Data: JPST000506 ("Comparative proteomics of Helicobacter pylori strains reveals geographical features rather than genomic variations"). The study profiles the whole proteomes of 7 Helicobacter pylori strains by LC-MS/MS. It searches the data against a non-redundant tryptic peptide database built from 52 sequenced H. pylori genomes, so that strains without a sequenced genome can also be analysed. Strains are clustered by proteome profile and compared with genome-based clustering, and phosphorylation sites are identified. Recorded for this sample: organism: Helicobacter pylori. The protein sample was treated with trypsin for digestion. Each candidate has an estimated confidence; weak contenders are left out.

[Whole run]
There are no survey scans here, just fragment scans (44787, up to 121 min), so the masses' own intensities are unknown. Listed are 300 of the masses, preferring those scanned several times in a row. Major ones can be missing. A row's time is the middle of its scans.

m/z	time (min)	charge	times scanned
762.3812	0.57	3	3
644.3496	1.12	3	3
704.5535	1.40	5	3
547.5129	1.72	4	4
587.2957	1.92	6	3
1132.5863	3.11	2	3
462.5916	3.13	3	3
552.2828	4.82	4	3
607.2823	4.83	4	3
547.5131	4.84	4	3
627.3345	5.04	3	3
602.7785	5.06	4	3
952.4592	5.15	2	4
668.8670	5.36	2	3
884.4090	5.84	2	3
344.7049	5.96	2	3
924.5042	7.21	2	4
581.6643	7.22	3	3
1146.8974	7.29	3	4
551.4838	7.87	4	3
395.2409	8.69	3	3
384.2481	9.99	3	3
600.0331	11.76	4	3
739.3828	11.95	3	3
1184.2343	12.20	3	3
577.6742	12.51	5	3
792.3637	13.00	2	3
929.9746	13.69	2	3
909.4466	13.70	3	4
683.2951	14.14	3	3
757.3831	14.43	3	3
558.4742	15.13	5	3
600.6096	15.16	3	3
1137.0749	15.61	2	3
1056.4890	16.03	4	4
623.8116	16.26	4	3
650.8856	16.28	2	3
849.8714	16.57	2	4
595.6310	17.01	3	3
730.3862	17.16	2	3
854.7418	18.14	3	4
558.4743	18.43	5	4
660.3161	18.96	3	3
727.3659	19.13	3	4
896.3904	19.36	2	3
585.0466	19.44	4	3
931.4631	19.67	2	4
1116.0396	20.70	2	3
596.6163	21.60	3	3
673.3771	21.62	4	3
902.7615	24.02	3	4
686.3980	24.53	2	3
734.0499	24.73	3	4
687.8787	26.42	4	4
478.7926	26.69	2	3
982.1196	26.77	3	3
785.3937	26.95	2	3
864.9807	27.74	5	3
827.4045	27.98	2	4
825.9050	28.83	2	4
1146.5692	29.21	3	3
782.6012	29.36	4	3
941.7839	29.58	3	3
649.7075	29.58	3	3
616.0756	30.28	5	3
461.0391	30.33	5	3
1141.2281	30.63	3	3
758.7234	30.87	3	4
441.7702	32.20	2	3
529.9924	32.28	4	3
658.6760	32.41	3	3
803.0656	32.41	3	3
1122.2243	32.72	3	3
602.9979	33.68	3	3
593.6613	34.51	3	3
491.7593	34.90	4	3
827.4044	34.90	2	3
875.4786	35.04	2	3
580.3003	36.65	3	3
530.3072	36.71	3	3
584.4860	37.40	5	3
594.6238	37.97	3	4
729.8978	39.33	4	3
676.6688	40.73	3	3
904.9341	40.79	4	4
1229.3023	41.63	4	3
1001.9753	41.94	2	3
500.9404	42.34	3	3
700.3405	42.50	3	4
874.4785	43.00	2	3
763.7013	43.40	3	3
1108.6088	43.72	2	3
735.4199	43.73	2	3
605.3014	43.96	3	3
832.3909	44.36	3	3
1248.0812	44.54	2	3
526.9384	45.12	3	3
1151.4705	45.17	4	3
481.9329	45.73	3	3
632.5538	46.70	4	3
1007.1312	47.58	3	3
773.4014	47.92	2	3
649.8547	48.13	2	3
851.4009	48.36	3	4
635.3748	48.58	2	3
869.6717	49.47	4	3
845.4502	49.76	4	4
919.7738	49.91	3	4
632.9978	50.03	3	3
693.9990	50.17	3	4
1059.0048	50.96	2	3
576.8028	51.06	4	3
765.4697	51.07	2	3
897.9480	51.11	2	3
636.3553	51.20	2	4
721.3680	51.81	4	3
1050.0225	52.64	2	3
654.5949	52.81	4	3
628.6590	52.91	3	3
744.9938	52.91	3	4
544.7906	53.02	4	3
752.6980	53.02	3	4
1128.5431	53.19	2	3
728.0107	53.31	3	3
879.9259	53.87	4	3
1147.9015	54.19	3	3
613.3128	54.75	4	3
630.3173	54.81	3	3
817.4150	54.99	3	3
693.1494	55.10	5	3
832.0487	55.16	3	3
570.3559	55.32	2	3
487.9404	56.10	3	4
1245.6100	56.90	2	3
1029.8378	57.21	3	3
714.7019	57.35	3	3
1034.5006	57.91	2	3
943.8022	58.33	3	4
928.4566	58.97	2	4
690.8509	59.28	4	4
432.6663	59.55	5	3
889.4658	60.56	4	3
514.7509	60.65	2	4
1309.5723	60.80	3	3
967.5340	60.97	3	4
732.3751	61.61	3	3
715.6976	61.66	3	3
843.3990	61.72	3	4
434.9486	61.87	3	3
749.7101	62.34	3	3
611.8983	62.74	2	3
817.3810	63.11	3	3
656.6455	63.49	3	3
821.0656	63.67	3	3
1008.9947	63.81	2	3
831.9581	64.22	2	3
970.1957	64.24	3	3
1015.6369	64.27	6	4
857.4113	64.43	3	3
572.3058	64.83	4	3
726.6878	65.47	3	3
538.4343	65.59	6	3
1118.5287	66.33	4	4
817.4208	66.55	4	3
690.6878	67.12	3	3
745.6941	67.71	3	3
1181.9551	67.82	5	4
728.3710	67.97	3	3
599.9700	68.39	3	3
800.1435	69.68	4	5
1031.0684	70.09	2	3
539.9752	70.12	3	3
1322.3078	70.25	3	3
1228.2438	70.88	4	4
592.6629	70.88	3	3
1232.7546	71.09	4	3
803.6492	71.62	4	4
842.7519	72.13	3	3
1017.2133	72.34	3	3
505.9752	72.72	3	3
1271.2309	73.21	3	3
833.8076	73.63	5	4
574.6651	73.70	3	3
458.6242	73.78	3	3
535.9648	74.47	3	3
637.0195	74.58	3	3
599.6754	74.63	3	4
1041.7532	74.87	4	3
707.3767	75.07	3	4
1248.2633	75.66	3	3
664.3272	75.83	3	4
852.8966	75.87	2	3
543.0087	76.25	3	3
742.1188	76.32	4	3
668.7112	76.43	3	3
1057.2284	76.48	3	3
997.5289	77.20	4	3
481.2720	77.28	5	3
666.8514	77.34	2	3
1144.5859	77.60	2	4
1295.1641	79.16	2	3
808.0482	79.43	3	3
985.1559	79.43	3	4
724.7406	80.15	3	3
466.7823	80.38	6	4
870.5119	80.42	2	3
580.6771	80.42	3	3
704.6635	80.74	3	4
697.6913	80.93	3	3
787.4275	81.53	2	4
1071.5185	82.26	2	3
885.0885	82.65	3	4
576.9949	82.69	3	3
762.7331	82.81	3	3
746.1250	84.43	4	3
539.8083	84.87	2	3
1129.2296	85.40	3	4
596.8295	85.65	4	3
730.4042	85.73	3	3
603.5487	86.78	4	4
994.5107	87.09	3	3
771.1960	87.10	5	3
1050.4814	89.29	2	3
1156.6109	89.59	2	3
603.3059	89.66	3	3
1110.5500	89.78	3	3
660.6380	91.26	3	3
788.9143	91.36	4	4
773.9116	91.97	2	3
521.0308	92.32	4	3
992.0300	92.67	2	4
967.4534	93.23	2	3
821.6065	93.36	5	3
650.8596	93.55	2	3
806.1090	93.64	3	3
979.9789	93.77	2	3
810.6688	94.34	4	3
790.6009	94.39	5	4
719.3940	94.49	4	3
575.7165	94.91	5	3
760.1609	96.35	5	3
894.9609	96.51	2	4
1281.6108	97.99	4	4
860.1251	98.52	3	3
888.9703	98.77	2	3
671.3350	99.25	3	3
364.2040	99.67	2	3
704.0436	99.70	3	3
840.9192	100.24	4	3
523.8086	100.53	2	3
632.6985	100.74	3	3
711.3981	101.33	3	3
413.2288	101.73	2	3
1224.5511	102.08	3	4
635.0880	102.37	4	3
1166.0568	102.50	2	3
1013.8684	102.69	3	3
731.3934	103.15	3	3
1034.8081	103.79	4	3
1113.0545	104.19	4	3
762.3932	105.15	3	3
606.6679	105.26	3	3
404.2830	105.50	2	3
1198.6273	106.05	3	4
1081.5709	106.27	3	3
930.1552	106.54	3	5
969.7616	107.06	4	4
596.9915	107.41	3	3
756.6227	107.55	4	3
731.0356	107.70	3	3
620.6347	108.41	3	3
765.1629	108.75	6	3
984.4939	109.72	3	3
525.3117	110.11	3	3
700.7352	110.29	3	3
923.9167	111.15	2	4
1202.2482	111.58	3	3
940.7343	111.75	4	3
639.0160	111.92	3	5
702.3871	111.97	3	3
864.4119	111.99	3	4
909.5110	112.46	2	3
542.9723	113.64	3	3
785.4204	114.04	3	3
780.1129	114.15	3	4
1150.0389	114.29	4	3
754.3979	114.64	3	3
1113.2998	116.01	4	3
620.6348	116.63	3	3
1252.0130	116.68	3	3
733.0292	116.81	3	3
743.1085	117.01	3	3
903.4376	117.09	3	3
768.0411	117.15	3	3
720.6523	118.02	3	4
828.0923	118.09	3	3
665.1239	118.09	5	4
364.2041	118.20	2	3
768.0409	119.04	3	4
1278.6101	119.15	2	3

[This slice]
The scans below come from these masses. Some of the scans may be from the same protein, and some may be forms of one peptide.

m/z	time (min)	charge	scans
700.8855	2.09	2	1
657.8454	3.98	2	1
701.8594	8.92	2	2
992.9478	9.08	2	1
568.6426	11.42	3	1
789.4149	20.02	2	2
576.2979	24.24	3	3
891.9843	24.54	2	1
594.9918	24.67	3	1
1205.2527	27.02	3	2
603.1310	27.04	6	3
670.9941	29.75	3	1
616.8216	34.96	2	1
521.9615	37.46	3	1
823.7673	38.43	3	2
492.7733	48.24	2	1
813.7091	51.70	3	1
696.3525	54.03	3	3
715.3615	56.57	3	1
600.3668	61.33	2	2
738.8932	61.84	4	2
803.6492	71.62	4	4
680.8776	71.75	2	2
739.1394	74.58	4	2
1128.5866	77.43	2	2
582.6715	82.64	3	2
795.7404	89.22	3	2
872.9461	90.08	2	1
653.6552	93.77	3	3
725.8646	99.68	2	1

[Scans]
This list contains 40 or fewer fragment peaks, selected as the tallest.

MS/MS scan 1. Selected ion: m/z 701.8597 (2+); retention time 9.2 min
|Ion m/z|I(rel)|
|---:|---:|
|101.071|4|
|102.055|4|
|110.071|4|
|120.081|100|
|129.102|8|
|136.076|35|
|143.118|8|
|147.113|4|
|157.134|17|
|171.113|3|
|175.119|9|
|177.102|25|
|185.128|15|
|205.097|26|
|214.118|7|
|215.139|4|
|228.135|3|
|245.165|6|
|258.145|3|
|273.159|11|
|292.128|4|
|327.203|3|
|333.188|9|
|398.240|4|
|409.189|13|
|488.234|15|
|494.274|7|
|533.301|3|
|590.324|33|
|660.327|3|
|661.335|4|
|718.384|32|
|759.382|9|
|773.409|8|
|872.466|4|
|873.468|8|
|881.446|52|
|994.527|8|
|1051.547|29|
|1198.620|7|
Proposed peptide: GFFGLYQGSISAR 99%
Peak assignments:
  101.071 Imm-Q
  120.081 Imm-F
  136.076 Imm-Y
  143.118 int. GL-CO
  171.113 int. GL
  175.119 y1
  177.102 a2
  205.097 b2
  258.145 int. GSI
  292.128 int. YQ
  333.188 y3
  409.189 b4
  533.301 y5
  590.324 y6
  718.384 y7
  881.446 y8
  994.527 y9
  1051.547 y10
  1198.620 y11

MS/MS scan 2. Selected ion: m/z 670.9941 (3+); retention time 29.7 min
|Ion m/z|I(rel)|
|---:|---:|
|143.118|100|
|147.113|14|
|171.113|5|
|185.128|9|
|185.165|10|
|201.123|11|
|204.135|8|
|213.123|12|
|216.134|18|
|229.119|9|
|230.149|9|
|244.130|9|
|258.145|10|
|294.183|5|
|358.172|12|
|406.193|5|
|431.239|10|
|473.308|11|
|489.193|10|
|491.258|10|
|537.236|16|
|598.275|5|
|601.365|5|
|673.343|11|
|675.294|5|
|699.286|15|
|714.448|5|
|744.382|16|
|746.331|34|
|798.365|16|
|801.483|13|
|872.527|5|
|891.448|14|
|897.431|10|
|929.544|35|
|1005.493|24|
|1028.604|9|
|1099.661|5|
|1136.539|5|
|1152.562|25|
Proposed peptide: [Carbamidomethyl]-ISSDTNALFNFANQHFK 85%; alternatively none of these 15%
Peak assignments:
  143.118 a1
  147.113 y1
  171.113 b1
  185.128 int. AL
  230.149 a2
  258.145 b2
  294.183 y2
  431.239 y3
  673.343 y5
  675.294 b6
  744.382 y6
  746.331 b7
  891.448 y7
  1005.493 y8
  1152.562 y9

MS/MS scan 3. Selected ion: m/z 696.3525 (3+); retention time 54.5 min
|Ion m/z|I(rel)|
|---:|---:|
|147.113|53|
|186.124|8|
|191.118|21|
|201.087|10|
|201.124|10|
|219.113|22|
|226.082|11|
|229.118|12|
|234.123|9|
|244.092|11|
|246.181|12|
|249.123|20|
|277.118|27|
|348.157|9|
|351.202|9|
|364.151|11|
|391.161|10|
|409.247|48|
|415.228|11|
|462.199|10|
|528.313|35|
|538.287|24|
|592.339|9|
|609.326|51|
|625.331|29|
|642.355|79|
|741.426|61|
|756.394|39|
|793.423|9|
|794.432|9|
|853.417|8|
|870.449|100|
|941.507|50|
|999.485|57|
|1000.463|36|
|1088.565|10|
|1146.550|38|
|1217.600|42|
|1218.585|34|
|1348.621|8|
Proposed peptide: KSQALNVEAFENFAEYVK 99%
Peak assignments:
  147.113 y1
  191.118 int. AF-CO
  201.087 int. EA
  201.124 int. VE-CO
  219.113 int. AF
  226.082 int. EN-H2O
  229.118 int. VE
  244.092 int. EN
  246.181 y2
  249.123 int. FE-CO
  277.118 int. FE
  348.157 int. EAF
  364.151 int. AEY
  391.161 int. FEN
  409.247 y3
  415.228 b4
  462.199 int. AFEN
  528.313 b5
  538.287 y4
  609.326 y5
  625.331 b6-NH3
  642.355 b6
  741.426 b7
  756.394 y6
  870.449 b8
  941.507 b9
  999.485 y8
  1088.565 b10
  1146.550 y9
  1217.600 b11
  1218.585 b11 13C

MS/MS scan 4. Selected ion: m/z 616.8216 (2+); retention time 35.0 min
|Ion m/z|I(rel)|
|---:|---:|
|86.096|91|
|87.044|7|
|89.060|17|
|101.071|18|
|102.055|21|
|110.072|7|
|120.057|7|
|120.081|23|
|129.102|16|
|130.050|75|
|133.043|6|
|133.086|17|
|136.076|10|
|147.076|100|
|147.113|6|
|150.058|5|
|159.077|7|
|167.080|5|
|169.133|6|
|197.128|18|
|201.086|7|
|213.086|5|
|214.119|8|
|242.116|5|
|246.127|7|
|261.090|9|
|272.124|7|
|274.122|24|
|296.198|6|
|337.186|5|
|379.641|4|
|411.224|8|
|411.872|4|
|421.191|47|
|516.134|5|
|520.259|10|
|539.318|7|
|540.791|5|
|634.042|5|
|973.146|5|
Proposed peptide: C[Carbamidomethyl]LFVPVVDGVQ 80%; alternatively none of these 20%
Peak assignments:
  86.096 Imm-L/I
  101.071 Imm-Q
  120.081 Imm-F
  130.050 y1-NH3
  133.043 a1
  147.076 y1
  169.133 int. VP-CO
  197.128 int. VP
  246.127 a2
  272.124 int. VDG
  274.122 b2
  296.198 int. VPV
  411.224 int. PVVD
  421.191 b3
  520.259 b4

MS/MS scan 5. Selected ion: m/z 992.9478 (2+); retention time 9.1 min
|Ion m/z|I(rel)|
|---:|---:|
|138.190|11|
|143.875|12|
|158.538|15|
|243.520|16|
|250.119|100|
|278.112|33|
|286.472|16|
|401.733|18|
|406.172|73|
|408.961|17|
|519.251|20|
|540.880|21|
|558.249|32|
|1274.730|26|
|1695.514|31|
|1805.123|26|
Proposed peptide: [Carbamidomethyl]-GYQLFEFENLENC[Carbamidomethyl]HK 40%; alternatively none of these 60%
Peak assignments:
  250.119 a2
  278.112 b2
  406.172 b3
  519.251 b4
  558.249 y4

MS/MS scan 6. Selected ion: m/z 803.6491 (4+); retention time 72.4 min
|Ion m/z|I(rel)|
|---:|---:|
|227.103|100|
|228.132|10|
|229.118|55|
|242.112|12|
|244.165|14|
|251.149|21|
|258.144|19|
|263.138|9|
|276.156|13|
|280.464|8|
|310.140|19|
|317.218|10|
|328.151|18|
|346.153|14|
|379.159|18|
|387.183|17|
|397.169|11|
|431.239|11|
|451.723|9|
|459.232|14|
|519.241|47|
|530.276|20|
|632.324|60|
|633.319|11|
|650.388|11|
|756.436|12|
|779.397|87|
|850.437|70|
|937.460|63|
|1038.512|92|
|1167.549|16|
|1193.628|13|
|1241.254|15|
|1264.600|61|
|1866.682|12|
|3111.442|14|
Proposed peptide: QPHLAILGMGTDGHTASLFPETSAFLNEEK 90%
Peak assignments:
  227.103 int. PE
  228.132 int. LN
  251.149 int. HL
  258.144 y2-H2O
  276.156 y2
  310.140 int. PET-H2O
  328.151 int. PET
  346.153 b3-NH3
  387.183 y3-H2O
  459.232 b4-NH3
  519.241 y4
  530.276 b5-NH3
  632.324 y5
  633.319 y5 13C
  756.436 b7-NH3
  779.397 y6
  850.437 y7
  937.460 y8
  1038.512 y9
  1167.549 y10
  1264.600 y11

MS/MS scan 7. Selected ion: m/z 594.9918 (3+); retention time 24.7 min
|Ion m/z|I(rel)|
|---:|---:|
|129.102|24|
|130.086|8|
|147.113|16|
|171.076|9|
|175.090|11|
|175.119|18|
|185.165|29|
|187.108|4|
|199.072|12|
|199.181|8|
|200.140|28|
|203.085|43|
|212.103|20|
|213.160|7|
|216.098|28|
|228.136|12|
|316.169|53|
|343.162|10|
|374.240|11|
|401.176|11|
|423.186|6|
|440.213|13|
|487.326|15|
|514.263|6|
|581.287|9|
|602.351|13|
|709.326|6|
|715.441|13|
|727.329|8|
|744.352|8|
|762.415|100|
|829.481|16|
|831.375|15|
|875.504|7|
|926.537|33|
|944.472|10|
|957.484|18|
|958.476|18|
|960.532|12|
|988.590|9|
Proposed peptide: NTNALETLPNIDINIK 99%
Peak assignments:
  129.102 y1-H2O
  130.086 y1-NH3
  147.113 y1
  199.072 b2-NH3
  216.098 b2
  343.162 int. NID
  374.240 y3
  401.176 b4
  440.213 int. PNID
  487.326 y4
  514.263 b5
  602.351 y5
  715.441 y6
  727.329 b7-NH3
  744.352 b7
  829.481 y7
  926.537 y8

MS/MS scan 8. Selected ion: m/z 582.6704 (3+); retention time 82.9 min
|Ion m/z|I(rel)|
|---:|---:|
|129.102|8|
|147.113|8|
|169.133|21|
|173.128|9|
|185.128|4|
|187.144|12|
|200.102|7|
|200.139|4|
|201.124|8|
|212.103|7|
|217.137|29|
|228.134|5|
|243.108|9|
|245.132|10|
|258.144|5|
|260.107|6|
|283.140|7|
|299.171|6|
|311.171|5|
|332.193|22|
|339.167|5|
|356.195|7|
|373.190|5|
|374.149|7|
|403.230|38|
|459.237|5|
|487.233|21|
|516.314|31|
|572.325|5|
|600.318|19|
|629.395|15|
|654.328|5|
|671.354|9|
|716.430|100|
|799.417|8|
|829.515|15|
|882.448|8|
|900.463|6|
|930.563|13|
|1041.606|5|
Proposed peptide: unidentified

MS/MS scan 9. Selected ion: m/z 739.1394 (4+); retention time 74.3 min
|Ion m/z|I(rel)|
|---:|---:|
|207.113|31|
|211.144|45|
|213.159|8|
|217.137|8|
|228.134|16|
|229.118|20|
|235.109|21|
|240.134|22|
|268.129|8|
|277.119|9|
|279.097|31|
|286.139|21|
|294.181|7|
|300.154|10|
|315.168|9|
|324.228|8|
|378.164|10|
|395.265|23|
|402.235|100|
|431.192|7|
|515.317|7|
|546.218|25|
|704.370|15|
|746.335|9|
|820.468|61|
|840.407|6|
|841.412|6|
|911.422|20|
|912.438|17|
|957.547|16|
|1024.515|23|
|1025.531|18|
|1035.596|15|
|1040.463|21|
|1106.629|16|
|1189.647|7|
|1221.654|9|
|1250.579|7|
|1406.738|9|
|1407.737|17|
Proposed peptide: EGVYDLSFEPILALNAN[Deamidated]ASKPHALPSAK 75%; alternatively EGVYDLSFEPILALN[Deamidated]ANASKPHALPSAK 15%
Same sequence; the site is what is uncertain.
Peak assignments for the first candidate:
  207.113 int. SF-CO
  211.144 int. PI
  228.134 int. LN
  229.118 int. DL
  235.109 int. SF
  268.129 b3-H2O
  277.119 int. FE
  279.097 int. YD
  286.139 b3
  324.228 int. PIL
  378.164 int. VYD
  395.265 int. PILA
  402.235 y4
  431.192 b4-H2O
  515.317 y5
  546.218 b5-H2O
  746.335 b7-H2O
  820.468 y8
  911.422 b8
  912.438 b8 13C
  957.547 y19(2+)
  1035.596 y10
  1040.463 b9
  1106.629 y11
  1221.654 y12
  1250.579 b11
  1406.738 y14

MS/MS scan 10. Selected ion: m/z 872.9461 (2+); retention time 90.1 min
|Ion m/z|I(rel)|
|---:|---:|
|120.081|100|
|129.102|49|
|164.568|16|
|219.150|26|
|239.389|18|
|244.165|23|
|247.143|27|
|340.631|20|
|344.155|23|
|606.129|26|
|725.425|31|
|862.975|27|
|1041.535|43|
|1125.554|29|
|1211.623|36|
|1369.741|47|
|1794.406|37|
Proposed peptide: VFESAAVDTSIMSFIK 90%
Peak assignments:
  120.081 Imm-F
  129.102 y1-H2O
  219.150 a2
  247.143 b2
  1041.535 y9
  1211.623 y11
  1369.741 y13

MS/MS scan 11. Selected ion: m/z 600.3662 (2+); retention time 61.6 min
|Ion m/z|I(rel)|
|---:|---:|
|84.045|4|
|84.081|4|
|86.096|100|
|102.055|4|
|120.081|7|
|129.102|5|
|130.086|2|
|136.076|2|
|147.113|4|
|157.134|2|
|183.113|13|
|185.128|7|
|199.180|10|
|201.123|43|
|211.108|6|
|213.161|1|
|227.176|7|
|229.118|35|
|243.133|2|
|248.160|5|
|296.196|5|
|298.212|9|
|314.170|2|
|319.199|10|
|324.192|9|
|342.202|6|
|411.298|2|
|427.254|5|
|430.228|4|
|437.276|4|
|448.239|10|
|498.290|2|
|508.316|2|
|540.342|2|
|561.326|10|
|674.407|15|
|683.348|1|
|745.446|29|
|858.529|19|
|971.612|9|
Proposed peptide: EVILALLEATK 99%
Peak assignments:
  84.045 Imm-E-H2O
  84.081 Imm-K-NH3
  86.096 Imm-L/I
  102.055 a1
  129.102 y1-H2O
  130.086 y1-NH3
  147.113 y1
  157.134 int. LA-CO
  185.128 int. LA
  199.180 int. IL-CO
  201.123 a2
  211.108 b2-H2O
  213.161 int. VI
  227.176 int. IL
  229.118 b2
  243.133 int. LE
  248.160 y2
  298.212 int. ILA
  314.170 int. LEA
  319.199 y3
  324.192 b3-H2O
  342.202 b3
  411.298 int. ILAL
  427.254 int. ALLE
  430.228 y4-H2O
  437.276 b4-H2O
  448.239 y4
  508.316 b5-H2O
  561.326 y5
  674.407 y6
  745.446 y7
  858.529 y8
  971.612 y9

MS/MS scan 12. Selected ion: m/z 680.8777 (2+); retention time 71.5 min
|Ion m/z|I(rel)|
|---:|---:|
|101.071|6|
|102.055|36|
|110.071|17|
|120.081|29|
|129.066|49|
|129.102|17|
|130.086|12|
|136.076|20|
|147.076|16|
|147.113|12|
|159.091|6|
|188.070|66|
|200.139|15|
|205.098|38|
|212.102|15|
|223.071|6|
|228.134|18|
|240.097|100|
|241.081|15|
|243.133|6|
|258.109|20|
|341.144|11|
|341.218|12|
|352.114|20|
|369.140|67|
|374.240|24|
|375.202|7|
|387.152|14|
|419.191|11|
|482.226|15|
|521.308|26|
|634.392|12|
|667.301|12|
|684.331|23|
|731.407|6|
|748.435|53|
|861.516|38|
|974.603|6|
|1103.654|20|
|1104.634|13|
Proposed peptide: EQELINLFNLK 99%
Peak assignments:
  101.071 Imm-Q
  102.055 a1
  120.081 Imm-F
  129.102 y1-H2O
  130.086 y1-NH3
  147.113 y1
  200.139 int. IN-CO
  228.134 int. IN
  240.097 b2-H2O
  241.081 b2-NH3
  243.133 int. EL
  258.109 b2
  341.218 int. LIN
  369.140 b3-H2O
  374.240 y3
  375.202 int. NLF
  387.152 b3
  482.226 b4-H2O
  521.308 y4
  634.392 y5
  731.407 y6-NH3
  748.435 y6
  861.516 y7
  974.603 y8
  1103.654 y9

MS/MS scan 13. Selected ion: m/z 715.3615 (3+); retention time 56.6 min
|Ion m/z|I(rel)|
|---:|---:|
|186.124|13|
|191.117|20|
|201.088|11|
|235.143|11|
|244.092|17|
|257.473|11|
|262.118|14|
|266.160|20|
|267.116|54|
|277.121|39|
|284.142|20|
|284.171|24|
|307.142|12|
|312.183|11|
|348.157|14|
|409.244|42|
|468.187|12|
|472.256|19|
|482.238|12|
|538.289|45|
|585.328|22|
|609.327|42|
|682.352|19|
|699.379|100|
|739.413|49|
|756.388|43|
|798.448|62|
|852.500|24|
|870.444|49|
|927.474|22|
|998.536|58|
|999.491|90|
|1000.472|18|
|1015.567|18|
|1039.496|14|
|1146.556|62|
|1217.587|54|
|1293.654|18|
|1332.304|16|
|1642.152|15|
Compared with scan 3, the neutral mass is about 57.03 Da heavier. Recurring here: that scan's y3, y4, y5, y6, y8 and y9. Moved by the same mass: scan 3's b4 to 472.256, b5 to 585.328, b6 to 699.379, b7 to 798.448, b8 to 927.474.
Proposed peptide: [Carbamidomethyl]-KSQALNVEAFENFAEYVK 55%; alternatively K[Carbamidomethyl]SQALNVEAFENFAEYVK 35%
Same sequence; the site is what is uncertain.
Peak assignments for the first candidate:
  186.124 b1
  201.088 int. EA
  244.092 int. EN
  262.118 int. NF
  277.121 int. FE
  284.171 b5-H2O(2+)
  348.157 int. EAF
  409.244 y3
  472.256 b4
  538.289 y4
  585.328 b5
  609.327 y5
  682.352 b6-NH3
  699.379 b6
  756.388 y6
  798.448 b7
  870.444 y7
  927.474 b8
  998.536 b9
  999.491 y8
  1146.556 y9
  1217.587 y10

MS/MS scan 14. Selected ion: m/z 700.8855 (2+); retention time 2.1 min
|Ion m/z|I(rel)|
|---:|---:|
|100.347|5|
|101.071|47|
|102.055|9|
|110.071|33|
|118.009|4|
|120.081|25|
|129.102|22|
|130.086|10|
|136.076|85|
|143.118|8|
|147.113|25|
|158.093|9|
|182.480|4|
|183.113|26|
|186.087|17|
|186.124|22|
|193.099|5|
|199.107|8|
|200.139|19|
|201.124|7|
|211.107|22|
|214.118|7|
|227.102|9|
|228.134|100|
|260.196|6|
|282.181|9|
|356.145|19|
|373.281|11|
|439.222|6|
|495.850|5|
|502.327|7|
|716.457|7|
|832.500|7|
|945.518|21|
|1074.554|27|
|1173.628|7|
Proposed peptide: LNVENDTLELLK 99%
Peak assignments:
  102.055 Imm-E
  129.102 y1-H2O
  130.086 y1-NH3
  147.113 y1
  186.124 int. NV-CO
  200.139 a2
  211.107 b2-NH3
  214.118 int. NV
  228.134 b2
  260.196 y2
  373.281 y3
  439.222 b4-NH3
  502.327 y4
  716.457 y6
  945.518 y8
  1074.554 y9
  1173.628 y10

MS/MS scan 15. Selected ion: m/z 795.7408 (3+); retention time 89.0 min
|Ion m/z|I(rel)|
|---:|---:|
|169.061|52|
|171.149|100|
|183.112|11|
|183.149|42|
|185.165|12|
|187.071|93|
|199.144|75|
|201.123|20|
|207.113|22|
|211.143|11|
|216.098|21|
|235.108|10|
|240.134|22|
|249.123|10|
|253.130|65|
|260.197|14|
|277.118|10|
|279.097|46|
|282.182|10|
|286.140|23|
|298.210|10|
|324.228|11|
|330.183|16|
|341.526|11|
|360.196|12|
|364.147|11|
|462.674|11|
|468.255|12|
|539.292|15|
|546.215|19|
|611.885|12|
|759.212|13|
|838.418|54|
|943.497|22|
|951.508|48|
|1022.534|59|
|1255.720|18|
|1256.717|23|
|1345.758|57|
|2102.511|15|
Proposed peptide: EGVYDLSFEPILALNANASKPH 90%
Peak assignments:
  169.061 b2-H2O
  183.112 int. LS-H2O
  183.149 int. PI-CO
  187.071 b2
  201.123 int. LS
  207.113 int. SF-CO
  211.143 int. PI
  235.108 int. SF
  249.123 int. FE-CO
  253.130 y2
  277.118 int. FE
  279.097 int. YD
  286.140 b3
  298.210 int. ILA
  324.228 int. PIL
  364.147 int. SFE
  468.255 y4
  539.292 y5
  546.215 b5-H2O
  838.418 y8
  951.508 y9
  1022.534 y10
  1345.758 y13

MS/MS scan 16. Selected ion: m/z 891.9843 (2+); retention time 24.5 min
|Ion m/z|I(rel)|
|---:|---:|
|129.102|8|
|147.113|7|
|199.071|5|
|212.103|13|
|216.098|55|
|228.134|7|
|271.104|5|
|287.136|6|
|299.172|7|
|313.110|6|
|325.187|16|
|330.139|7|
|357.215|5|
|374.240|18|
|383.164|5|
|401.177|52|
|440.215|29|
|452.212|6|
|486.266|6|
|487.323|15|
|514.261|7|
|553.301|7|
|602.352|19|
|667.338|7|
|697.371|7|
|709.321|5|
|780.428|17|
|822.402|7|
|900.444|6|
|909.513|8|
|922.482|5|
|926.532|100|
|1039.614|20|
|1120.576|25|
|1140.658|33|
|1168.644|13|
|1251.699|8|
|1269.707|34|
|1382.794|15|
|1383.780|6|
Same neutral mass as scan 7, at another charge and at about the same time. Recurring here: scan 7's b2, b4, b5, y1, y3, y4, y5 and y8.
Proposed peptide: NTNALETLPNIDINIK 99%
Peak assignments:
  129.102 y1-H2O
  147.113 y1
  199.071 b2-NH3
  212.103 int. PN
  216.098 b2
  228.134 int. NI
  287.136 int. TNA
  299.172 int. NAL
  313.110 b3-NH3
  325.187 int. LPN
  330.139 b3
  357.215 y3-NH3
  374.240 y3
  383.164 b4-H2O
  401.177 b4
  440.215 int. PNID
  486.266 a5
  487.323 y4
  514.261 b5
  553.301 int. PNIDI
  602.352 y5
  667.338 int. PNIDIN
  909.513 y8-NH3
  926.532 y8
  1039.614 y9
  1140.658 y10
  1251.699 y11-H2O
  1269.707 y11
  1382.794 y12
  1383.780 y12 13C

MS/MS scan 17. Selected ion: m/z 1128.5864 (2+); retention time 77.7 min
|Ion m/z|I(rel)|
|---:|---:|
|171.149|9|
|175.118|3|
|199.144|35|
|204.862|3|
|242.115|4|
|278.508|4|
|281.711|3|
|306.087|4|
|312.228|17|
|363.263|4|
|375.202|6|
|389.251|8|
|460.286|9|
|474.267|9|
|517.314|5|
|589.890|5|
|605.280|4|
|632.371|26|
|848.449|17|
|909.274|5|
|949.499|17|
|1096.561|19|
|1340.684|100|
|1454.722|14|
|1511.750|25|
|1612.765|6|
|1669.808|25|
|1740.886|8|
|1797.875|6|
Proposed peptide: VVIFGAGTGNPFFTTDTAATLR 99%
Peak assignments:
  171.149 a2
  175.118 y1
  199.144 b2
  312.228 b3
  389.251 y3
  460.286 y4
  632.371 y6
  848.449 y8
  949.499 y9
  1096.561 y10
  1340.684 y12
  1454.722 y13
  1511.750 y14
  1669.808 y16
  1797.875 y18

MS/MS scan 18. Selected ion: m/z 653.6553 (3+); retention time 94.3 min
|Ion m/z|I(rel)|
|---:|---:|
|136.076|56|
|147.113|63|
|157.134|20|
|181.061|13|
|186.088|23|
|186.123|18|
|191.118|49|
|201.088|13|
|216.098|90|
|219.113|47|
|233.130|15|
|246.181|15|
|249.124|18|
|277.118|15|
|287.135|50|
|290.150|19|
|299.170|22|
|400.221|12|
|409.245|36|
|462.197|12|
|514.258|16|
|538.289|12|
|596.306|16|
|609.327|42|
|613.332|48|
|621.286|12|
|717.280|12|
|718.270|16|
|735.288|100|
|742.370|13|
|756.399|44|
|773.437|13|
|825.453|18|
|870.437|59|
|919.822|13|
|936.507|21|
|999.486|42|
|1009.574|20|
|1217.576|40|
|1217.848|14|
Relative to scan 3, the neutral mass is about 128.09 Da lighter. Recurring here: that scan's y1, y2, y3, y4, y5, y6 and y8. Moved by the same mass: scan 3's b4 to 287.135 (b3 here), b5 to 400.221 (b4 here), b6 to 514.258 (b5 here), b7 to 613.332 (b6 here), b8 to 742.370 (b7 here).
Proposed peptide: SQALNVEAFENFAEYVK 99%
Peak assignments:
  136.076 Imm-Y
  147.113 y1
  191.118 int. AF-CO
  201.088 int. EA
  216.098 b2
  219.113 int. AF
  246.181 y2
  249.124 int. FE-CO
  277.118 int. FE
  287.135 b3
  299.170 int. ALN
  400.221 b4
  409.245 y3
  462.197 int. AFEN
  514.258 b5
  538.289 y4
  596.306 b6-NH3
  609.327 y5
  613.332 b6
  742.370 b7
  756.399 y6
  870.437 y7
  999.486 y8
  1217.576 y10

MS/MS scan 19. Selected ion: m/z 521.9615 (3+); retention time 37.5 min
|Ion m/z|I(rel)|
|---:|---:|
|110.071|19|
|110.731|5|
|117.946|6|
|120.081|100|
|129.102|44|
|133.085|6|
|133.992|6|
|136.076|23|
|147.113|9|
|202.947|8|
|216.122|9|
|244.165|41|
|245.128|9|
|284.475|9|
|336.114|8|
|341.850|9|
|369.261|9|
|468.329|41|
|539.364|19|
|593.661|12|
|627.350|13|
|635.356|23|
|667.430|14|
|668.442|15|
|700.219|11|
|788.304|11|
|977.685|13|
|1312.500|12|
Proposed peptide: RLVVAQFDPFFPK 99%
Peak assignments:
  120.081 Imm-F
  129.102 y1-H2O
  147.113 y1
  244.165 y2
  245.128 int. PF
  369.261 b3
  468.329 b4
  539.364 b5
  635.356 y5
  667.430 b6

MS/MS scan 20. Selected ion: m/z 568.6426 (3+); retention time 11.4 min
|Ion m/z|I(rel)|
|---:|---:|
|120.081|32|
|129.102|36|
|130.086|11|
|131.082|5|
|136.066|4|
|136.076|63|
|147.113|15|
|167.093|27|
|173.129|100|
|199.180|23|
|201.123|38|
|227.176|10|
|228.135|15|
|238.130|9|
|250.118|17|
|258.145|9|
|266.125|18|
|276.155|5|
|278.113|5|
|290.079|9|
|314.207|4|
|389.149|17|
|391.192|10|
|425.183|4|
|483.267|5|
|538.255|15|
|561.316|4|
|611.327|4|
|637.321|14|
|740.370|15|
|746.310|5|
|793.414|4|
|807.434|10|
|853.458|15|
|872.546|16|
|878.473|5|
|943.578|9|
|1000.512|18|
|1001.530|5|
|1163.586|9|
Proposed peptide: SLIINYFIEQHQAK 99%
Peak assignments:
  120.081 Imm-F
  129.102 y1-H2O
  130.086 y1-NH3
  136.076 Imm-Y
  147.113 y1
  173.129 a2
  199.180 int. LI-CO
  201.123 b2
  227.176 int. LI
  228.135 int. IN
  238.130 int. QH-CO
  250.118 int. NY-CO
  266.125 int. QH
  278.113 int. NY
  314.207 b3
  391.192 int. INY
  425.183 int. NYF
  483.267 y4
  611.327 y5
  740.370 y6
  853.458 y7
  1000.512 y8
  1001.530 y8 13C
  1163.586 y9

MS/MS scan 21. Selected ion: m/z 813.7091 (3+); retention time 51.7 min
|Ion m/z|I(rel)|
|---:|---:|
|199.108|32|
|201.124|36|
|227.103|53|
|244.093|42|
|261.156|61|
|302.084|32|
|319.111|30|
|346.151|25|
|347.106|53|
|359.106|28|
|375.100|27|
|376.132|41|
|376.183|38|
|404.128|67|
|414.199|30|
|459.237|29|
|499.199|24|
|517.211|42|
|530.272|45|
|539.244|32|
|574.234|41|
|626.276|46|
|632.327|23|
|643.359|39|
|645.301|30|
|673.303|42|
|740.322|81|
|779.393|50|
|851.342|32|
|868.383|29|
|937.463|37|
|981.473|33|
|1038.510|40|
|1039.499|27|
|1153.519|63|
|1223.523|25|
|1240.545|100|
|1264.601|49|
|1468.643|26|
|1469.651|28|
Against scan 6, this peptide measures about 772.46 Da lighter. Shared peaks include scan 6's y5, y6, y8, y9 and y11.
Proposed peptide: GMGTDGHTASLFPETSAFLNEEK 60%; alternatively none of these 40%
Peak assignments:
  632.327 y5
  779.393 y6
  937.463 y8
  1038.510 y9
  1039.499 y9 13C
  1264.601 y11

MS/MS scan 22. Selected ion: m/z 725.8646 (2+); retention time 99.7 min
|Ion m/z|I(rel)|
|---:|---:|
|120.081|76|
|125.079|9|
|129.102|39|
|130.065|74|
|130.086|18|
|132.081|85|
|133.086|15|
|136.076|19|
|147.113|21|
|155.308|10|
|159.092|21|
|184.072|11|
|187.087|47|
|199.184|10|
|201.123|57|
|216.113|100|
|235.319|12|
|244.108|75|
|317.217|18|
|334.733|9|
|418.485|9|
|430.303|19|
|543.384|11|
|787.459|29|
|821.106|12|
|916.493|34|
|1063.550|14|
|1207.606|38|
Proposed peptide: GWGSFEDELLGLK 99%
Peak assignments:
  120.081 Imm-F
  129.102 y1-H2O
  130.086 y1-NH3
  147.113 y1
  159.092 Imm-W
  216.113 a2
  244.108 b2
  317.217 y3
  430.303 y4
  543.384 y5
  787.459 y7
  916.493 y8
  1063.550 y9
  1207.606 y11

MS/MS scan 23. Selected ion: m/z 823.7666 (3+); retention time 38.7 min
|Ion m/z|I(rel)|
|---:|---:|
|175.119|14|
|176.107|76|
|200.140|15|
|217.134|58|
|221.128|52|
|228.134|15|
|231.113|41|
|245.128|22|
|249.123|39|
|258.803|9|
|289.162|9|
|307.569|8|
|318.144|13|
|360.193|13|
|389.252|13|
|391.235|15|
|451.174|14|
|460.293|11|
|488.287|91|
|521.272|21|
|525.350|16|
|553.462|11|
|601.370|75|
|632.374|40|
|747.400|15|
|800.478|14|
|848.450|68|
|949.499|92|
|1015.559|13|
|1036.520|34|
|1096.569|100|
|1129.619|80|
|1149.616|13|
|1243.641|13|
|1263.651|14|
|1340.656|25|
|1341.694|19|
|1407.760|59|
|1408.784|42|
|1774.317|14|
Compared with scan 17, this peptide measures about 213.12 Da heavier. Recurring here: that scan's y1, y3, y4, y6, y8, y9 and y10. Shifted by that mass: that scan's b3 to 525.350 (b5 here).
Proposed peptide: GRVVIFGAGTGNPFFTTDTAATLR 99%
Peak assignments:
  175.119 y1
  389.252 y3
  460.293 y4
  525.350 b5
  632.374 y6
  747.400 y7
  800.478 b8
  848.450 y8
  949.499 y9
  1015.559 b11
  1096.569 y10
  1129.619 b12
  1243.641 y11

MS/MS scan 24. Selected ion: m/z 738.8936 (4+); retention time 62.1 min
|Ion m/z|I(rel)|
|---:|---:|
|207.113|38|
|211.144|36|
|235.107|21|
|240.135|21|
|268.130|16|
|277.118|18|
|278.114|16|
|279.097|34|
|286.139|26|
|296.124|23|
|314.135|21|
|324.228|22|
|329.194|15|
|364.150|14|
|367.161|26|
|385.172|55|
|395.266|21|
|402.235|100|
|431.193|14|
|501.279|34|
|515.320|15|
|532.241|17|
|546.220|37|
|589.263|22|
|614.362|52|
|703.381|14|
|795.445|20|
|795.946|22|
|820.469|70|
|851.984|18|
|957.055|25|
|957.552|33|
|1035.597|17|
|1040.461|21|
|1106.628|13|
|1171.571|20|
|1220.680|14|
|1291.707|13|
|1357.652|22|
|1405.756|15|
Relative to scan 15, the neutral mass is about 567.34 Da heavier. Recurring here: scan 15's b3. Moved by the same mass: scan 15's y2 to 820.469 (y8 here), y4 to 1035.597 (y10 here), y5 to 1106.628 (y11 here), y8 to 1405.756 (y14 here).
Proposed peptide: EGVYDLSFEPILALNANASKPHALPSAK 90%
Peak assignments:
  207.113 int. SF-CO
  211.144 int. PI
  235.107 int. SF
  268.130 b3-H2O
  277.118 int. FE
  279.097 int. YD
  286.139 b3
  324.228 int. PIL
  364.150 int. SFE
  395.266 int. PILA
  402.235 y4
  431.193 b4-H2O
  515.320 y5
  546.220 b5-H2O
  703.381 y14(2+)
  795.445 y16(2+)
  795.946 y16(2+) 13C
  820.469 y8
  851.984 y17(2+)
  957.055 y19(2+)
  957.552 y19(2+) 13C
  1035.597 y10
  1040.461 b9
  1106.628 y11
  1220.680 y12
  1291.707 y13
  1405.756 y14

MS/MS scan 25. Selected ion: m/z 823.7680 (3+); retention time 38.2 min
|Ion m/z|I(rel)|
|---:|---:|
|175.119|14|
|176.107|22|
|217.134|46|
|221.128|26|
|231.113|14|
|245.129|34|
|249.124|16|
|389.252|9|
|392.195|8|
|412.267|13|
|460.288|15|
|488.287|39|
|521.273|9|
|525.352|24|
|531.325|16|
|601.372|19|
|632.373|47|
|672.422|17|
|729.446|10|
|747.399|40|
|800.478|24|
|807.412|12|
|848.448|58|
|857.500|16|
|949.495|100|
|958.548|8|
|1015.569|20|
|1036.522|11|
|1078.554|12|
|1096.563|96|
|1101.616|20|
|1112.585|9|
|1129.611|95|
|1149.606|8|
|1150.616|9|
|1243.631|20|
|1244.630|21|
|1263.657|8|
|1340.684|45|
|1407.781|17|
The same precursor as scan 23. Recurring here: that scan's y3, y4, y6, y7, y8, y9, y10 and y11.
Proposed peptide: GRVVIFGAGTGNPFFTTDTAATLR 99%
Peak assignments:
  175.119 y1
  217.134 int. PF-CO
  221.128 int. FT-CO
  231.113 int. FT-H2O
  245.129 int. PF
  249.124 int. FT
  389.252 y3
  392.195 int. PFF
  412.267 b4
  460.288 y4
  525.352 b5
  531.325 y5
  632.373 y6
  672.422 b6
  729.446 b7
  747.399 y7
  800.478 b8
  848.448 y8
  857.500 b9
  949.495 y9
  958.548 b10
  1015.569 b11
  1078.554 y10-H2O
  1096.563 y10
  1101.616 a12
  1112.585 b12-NH3
  1129.611 b12
  1243.631 y11
  1244.630 y11 13C
  1340.684 y12

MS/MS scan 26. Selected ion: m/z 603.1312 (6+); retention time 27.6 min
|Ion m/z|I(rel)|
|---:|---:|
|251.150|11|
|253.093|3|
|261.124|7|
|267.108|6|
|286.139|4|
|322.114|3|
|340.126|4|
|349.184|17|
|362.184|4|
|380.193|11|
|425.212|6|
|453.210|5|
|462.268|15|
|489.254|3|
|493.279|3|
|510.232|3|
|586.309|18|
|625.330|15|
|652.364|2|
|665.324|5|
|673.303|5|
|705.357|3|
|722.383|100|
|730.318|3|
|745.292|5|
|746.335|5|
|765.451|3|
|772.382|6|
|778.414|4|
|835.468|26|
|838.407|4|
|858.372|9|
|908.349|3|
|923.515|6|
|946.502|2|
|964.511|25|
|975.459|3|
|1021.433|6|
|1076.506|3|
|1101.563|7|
Proposed peptide: GVISDHGYGQYFTHSTGHGIGLDIHELPYISSR 90%
Peak assignments:
  251.150 int. IH
  253.093 int. DH
  261.124 int. PY
  267.108 int. HE
  286.139 int. GLD
  322.114 int. SDH-H2O
  340.126 int. SDH
  349.184 y3
  362.184 int. IHE-H2O
  380.193 int. IHE
  453.210 int. ISDH
  462.268 y4
  493.279 int. IHEL
  625.330 y5
  705.357 y6-NH3
  722.383 y6
  835.468 y7
  838.407 b24(3+)
  946.502 y8-H2O
  964.511 y8
  1101.563 y9

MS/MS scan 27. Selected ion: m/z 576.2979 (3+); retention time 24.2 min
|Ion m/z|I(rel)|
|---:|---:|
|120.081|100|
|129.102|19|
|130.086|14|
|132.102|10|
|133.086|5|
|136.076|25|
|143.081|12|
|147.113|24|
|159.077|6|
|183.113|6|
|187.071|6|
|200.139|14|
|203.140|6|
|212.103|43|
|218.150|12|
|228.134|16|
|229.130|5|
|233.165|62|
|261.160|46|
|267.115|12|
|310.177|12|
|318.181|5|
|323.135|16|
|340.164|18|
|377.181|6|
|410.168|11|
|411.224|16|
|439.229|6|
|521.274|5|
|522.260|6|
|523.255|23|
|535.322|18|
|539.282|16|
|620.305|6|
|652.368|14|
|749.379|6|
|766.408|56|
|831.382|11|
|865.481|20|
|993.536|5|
Proposed peptide: LFFDPNQVNLQTYK 99%
Peak assignments:
  120.081 Imm-F
  129.102 y1-H2O
  130.086 y1-NH3
  136.076 Imm-Y
  147.113 y1
  200.139 int. QV-CO
  212.103 int. PN
  228.134 int. QV
  233.165 a2
  261.160 b2
  310.177 y2
  340.164 int. PNQ
  410.168 int. FFD
  411.224 y3
  439.229 int. PNQV
  521.274 y4-H2O
  522.260 y4-NH3
  523.255 b4
  539.282 y4
  620.305 b5
  652.368 y5
  749.379 y6-NH3
  766.408 y6
  865.481 y7
  993.536 y8

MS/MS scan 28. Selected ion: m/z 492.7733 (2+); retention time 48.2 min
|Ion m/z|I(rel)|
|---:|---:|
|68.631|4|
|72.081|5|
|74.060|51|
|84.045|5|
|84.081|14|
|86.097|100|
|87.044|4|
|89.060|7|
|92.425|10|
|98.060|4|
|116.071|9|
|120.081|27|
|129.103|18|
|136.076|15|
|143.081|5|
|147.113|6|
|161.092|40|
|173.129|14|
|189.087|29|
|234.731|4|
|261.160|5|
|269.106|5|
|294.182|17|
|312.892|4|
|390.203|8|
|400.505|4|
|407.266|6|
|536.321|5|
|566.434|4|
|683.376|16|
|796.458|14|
Proposed peptide: TSLFEIFK 99%
Peak assignments:
  74.060 a1
  84.045 Imm-E-H2O
  84.081 Imm-K-NH3
  86.097 Imm-L/I
  120.081 Imm-F
  129.103 y1-H2O
  147.113 y1
  161.092 a2
  189.087 b2
  261.160 int. LF
  294.182 y2
  390.203 int. LFE
  407.266 y3
  683.376 y5
  796.458 y6

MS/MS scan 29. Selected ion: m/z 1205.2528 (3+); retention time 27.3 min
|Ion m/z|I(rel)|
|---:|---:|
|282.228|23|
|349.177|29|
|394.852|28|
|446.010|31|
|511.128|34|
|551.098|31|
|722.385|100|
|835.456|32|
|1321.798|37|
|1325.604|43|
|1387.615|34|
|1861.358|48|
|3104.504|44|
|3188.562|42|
The same neutral mass as scan 26, in a different charge state and at about the same time. The peaks in common include scan 26's y3, y6 and y7.
Proposed peptide: GVISDHGYGQYFTHSTGHGIGLDIHELPYISSR 60%; alternatively none of these 40%
Peak assignments:
  349.177 y3
  722.385 y6
  835.456 y7
  1325.604 b25(2+)

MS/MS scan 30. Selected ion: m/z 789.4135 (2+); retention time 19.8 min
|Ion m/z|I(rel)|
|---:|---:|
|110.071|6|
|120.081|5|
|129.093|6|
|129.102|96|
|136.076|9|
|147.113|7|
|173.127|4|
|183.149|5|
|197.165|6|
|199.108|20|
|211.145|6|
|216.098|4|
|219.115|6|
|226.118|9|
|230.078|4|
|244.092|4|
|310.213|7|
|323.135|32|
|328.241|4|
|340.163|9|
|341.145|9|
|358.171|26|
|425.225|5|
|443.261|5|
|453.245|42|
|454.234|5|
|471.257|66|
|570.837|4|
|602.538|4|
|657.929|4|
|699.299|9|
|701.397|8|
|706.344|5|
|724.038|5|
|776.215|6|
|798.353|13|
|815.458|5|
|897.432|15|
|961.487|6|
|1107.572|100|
Proposed peptide: DNKLPIVVC[Carbamidomethyl]NMFK 99%
Peak assignments:
  120.081 Imm-F
  129.102 y1-H2O
  147.113 y1
  183.149 int. LP-CO
  211.145 int. LP
  230.078 b2
  310.213 int. PIV
  340.163 b3-H2O
  341.145 b3-NH3
  358.171 b3
  425.225 y3
  443.261 a4
  453.245 b4-H2O
  454.234 b4-NH3
  471.257 b4
  699.299 y5
  798.353 y6
  897.432 y7
  1107.572 y9

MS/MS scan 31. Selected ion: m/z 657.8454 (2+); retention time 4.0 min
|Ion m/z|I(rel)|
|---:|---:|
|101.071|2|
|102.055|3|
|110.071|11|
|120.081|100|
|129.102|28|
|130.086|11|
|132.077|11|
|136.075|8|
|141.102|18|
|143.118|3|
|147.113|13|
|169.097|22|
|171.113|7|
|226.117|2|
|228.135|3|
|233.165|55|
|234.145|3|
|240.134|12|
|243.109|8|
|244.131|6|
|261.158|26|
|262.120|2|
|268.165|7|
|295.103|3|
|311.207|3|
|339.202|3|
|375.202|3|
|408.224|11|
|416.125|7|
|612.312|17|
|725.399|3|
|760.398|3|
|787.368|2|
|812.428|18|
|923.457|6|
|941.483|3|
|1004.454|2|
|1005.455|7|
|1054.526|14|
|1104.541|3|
Proposed peptide: FLNQSLGFFNK 99%
Peak assignments:
  101.071 Imm-Q
  120.081 Imm-F
  129.102 y1-H2O
  130.086 y1-NH3
  143.118 int. LG-CO
  147.113 y1
  171.113 int. LG
  228.135 int. LN
  233.165 a2
  243.109 int. NQ
  244.131 y2-NH3
  261.158 b2
  262.120 int. FN
  375.202 b3
  408.224 y3
  612.312 y5
  725.399 y6
  760.398 b7
  812.428 y7
  923.457 y8-NH3
  1054.526 b9

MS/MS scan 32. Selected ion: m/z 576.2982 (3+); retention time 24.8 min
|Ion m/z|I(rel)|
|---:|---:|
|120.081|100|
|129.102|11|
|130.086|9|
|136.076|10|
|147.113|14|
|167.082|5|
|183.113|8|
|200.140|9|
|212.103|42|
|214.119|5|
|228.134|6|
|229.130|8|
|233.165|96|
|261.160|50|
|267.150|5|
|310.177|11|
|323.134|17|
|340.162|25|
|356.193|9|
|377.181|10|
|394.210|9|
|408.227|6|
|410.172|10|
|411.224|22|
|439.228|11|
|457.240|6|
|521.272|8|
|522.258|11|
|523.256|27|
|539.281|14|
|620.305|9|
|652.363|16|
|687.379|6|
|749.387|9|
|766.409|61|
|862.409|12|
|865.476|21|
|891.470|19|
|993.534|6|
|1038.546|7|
The same precursor as scan 27. The peaks in common include that scan's y1, y2, y3, y4, y5, y6, y7 and y8.
Proposed peptide: LFFDPNQVNLQTYK 99%
Peak assignments:
  120.081 Imm-F
  129.102 y1-H2O
  130.086 y1-NH3
  136.076 Imm-Y
  147.113 y1
  200.140 int. QV-CO
  212.103 int. PN
  214.119 int. VN
  228.134 int. QV
  233.165 a2
  261.160 b2
  310.177 y2
  340.162 int. PNQ
  356.193 int. NLQ
  408.227 b3
  410.172 int. FFD
  411.224 y3
  439.228 int. PNQV
  457.240 int. NLQT
  521.272 y4-H2O
  522.258 y4-NH3
  523.256 b4
  539.281 y4
  620.305 b5
  652.363 y5
  749.387 y6-NH3
  766.409 y6
  862.409 b7
  865.476 y7
  993.534 y8

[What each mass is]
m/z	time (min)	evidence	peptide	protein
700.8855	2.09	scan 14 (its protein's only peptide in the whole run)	LNVENDTLELLK	Periplasmic protein (A0AB36KCC8) (rests on one peptide)
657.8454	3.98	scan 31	FLNQSLGFFNK	Restriction endonuclease (A0A2A6UR99)
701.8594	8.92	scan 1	GFFGLYQGSISAR	Class II aldolase/adducin N-terminal domain-containing protein (A0AAN1K363)
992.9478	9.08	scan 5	[Carbamidomethyl]-GYQLFEFENLENC[Carbamidomethyl]HK (only a guess)	pgl, if the peptide is right
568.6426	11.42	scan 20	SLIINYFIEQHQAK	site-specific DNA-methyltransferase (adenine-specific) (A0AAW8XEM9)
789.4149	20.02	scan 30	DNKLPIVVC[Carbamidomethyl]NMFK	pyrH
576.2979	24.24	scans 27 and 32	LFFDPNQVNLQTYK	HP_1037
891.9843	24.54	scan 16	NTNALETLPNIDINIK	site-specific DNA-methyltransferase (adenine-specific) (A0AAW8XEM9)
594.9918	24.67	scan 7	NTNALETLPNIDINIK	site-specific DNA-methyltransferase (adenine-specific) (A0AAW8XEM9)
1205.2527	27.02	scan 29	GVISDHGYGQYFTHSTGHGIGLDIHELPYISSR (uncertain)	a variant or close relative of HP_1037, if the peptide is right
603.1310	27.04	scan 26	GVISDHGYGQYFTHSTGHGIGLDIHELPYISSR	a variant or close relative of HP_1037
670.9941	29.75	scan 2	[Carbamidomethyl]-ISSDTNALFNFANQHFK	pgl
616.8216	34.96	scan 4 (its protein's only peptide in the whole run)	C[Carbamidomethyl]LFVPVVDGVQ (uncertain)	pcm, if the peptide is right (rests on one peptide)
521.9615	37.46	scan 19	RLVVAQFDPFFPK	PDZ domain-containing protein (A0A2A6XFQ5)
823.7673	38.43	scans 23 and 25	GRVVIFGAGTGNPFFTTDTAATLR	pyrH
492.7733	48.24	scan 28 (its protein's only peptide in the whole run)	TSLFEIFK	Bifunctional aminodeoxychorismate synthase component I/aminotransferase (A0ABD6QY97) (rests on one peptide)
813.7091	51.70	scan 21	GMGTDGHTASLFPETSAFLNEEK (uncertain)	pgl, if the peptide is right
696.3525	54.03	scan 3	KSQALNVEAFENFAEYVK	HP_1037
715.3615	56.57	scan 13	[Carbamidomethyl]-KSQALNVEAFENFAEYVK (site uncertain)	HP_1037
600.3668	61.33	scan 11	EVILALLEATK	kdsB
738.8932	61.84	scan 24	EGVYDLSFEPILALNANASKPHALPSAK	HP_1037
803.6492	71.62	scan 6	QPHLAILGMGTDGHTASLFPETSAFLNEEK	pgl
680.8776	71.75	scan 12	EQELINLFNLK	Restriction endonuclease (A0A2A6UR99)
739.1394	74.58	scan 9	EGVYDLSFEPILALNAN[Deamidated]ASKPHALPSAK (site uncertain)	HP_1037
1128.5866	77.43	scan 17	VVIFGAGTGNPFFTTDTAATLR	pyrH
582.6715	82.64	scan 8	unknown	-
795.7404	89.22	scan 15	EGVYDLSFEPILALNANASKPH	HP_1037
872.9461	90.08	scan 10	VFESAAVDTSIMSFIK	site-specific DNA-methyltransferase (adenine-specific) (A0AAW8XEM9)
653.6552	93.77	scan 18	SQALNVEAFENFAEYVK	HP_1037
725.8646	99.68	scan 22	GWGSFEDELLGLK	Motility associated factor glycosyltransferase family protein (A0ABD6HNF0)

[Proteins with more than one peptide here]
- Scans 2 and 6: 2 peptides of 6-phosphogluconolactonase (pgl, A0AAE7PBQ4). These scans cover residues 107-153 of its 227 residues. Scans 5 and 21 may belong here too.
- Scans 3, 9, 13, 15, 18, 24, 26, 27 and 32: 6 peptides of Aminopeptidase HP_1037 (HP_1037, O25681) or of its close relatives. Scan 29 may belong here too.
- Scans 7, 10, 16 and 20: 3 peptides of site-specific DNA-methyltransferase (adenine-specific) (RGC53_01915, A0AAW8XEM9). These scans cover residues 633-648, 708-721 and 913-928 of its 1271 residues.
- Scans 12 and 31: 2 peptides of Restriction endonuclease (B0X64_09995, A0A2A6UR99). These scans cover residues 3-13 and 183-193 of its 204 residues.
- Scans 17, 23, 25 and 30: 3 peptides of Uridylate kinase (pyrH, P56106). These scans cover residues 128-151 and 209-221 of its 240 residues.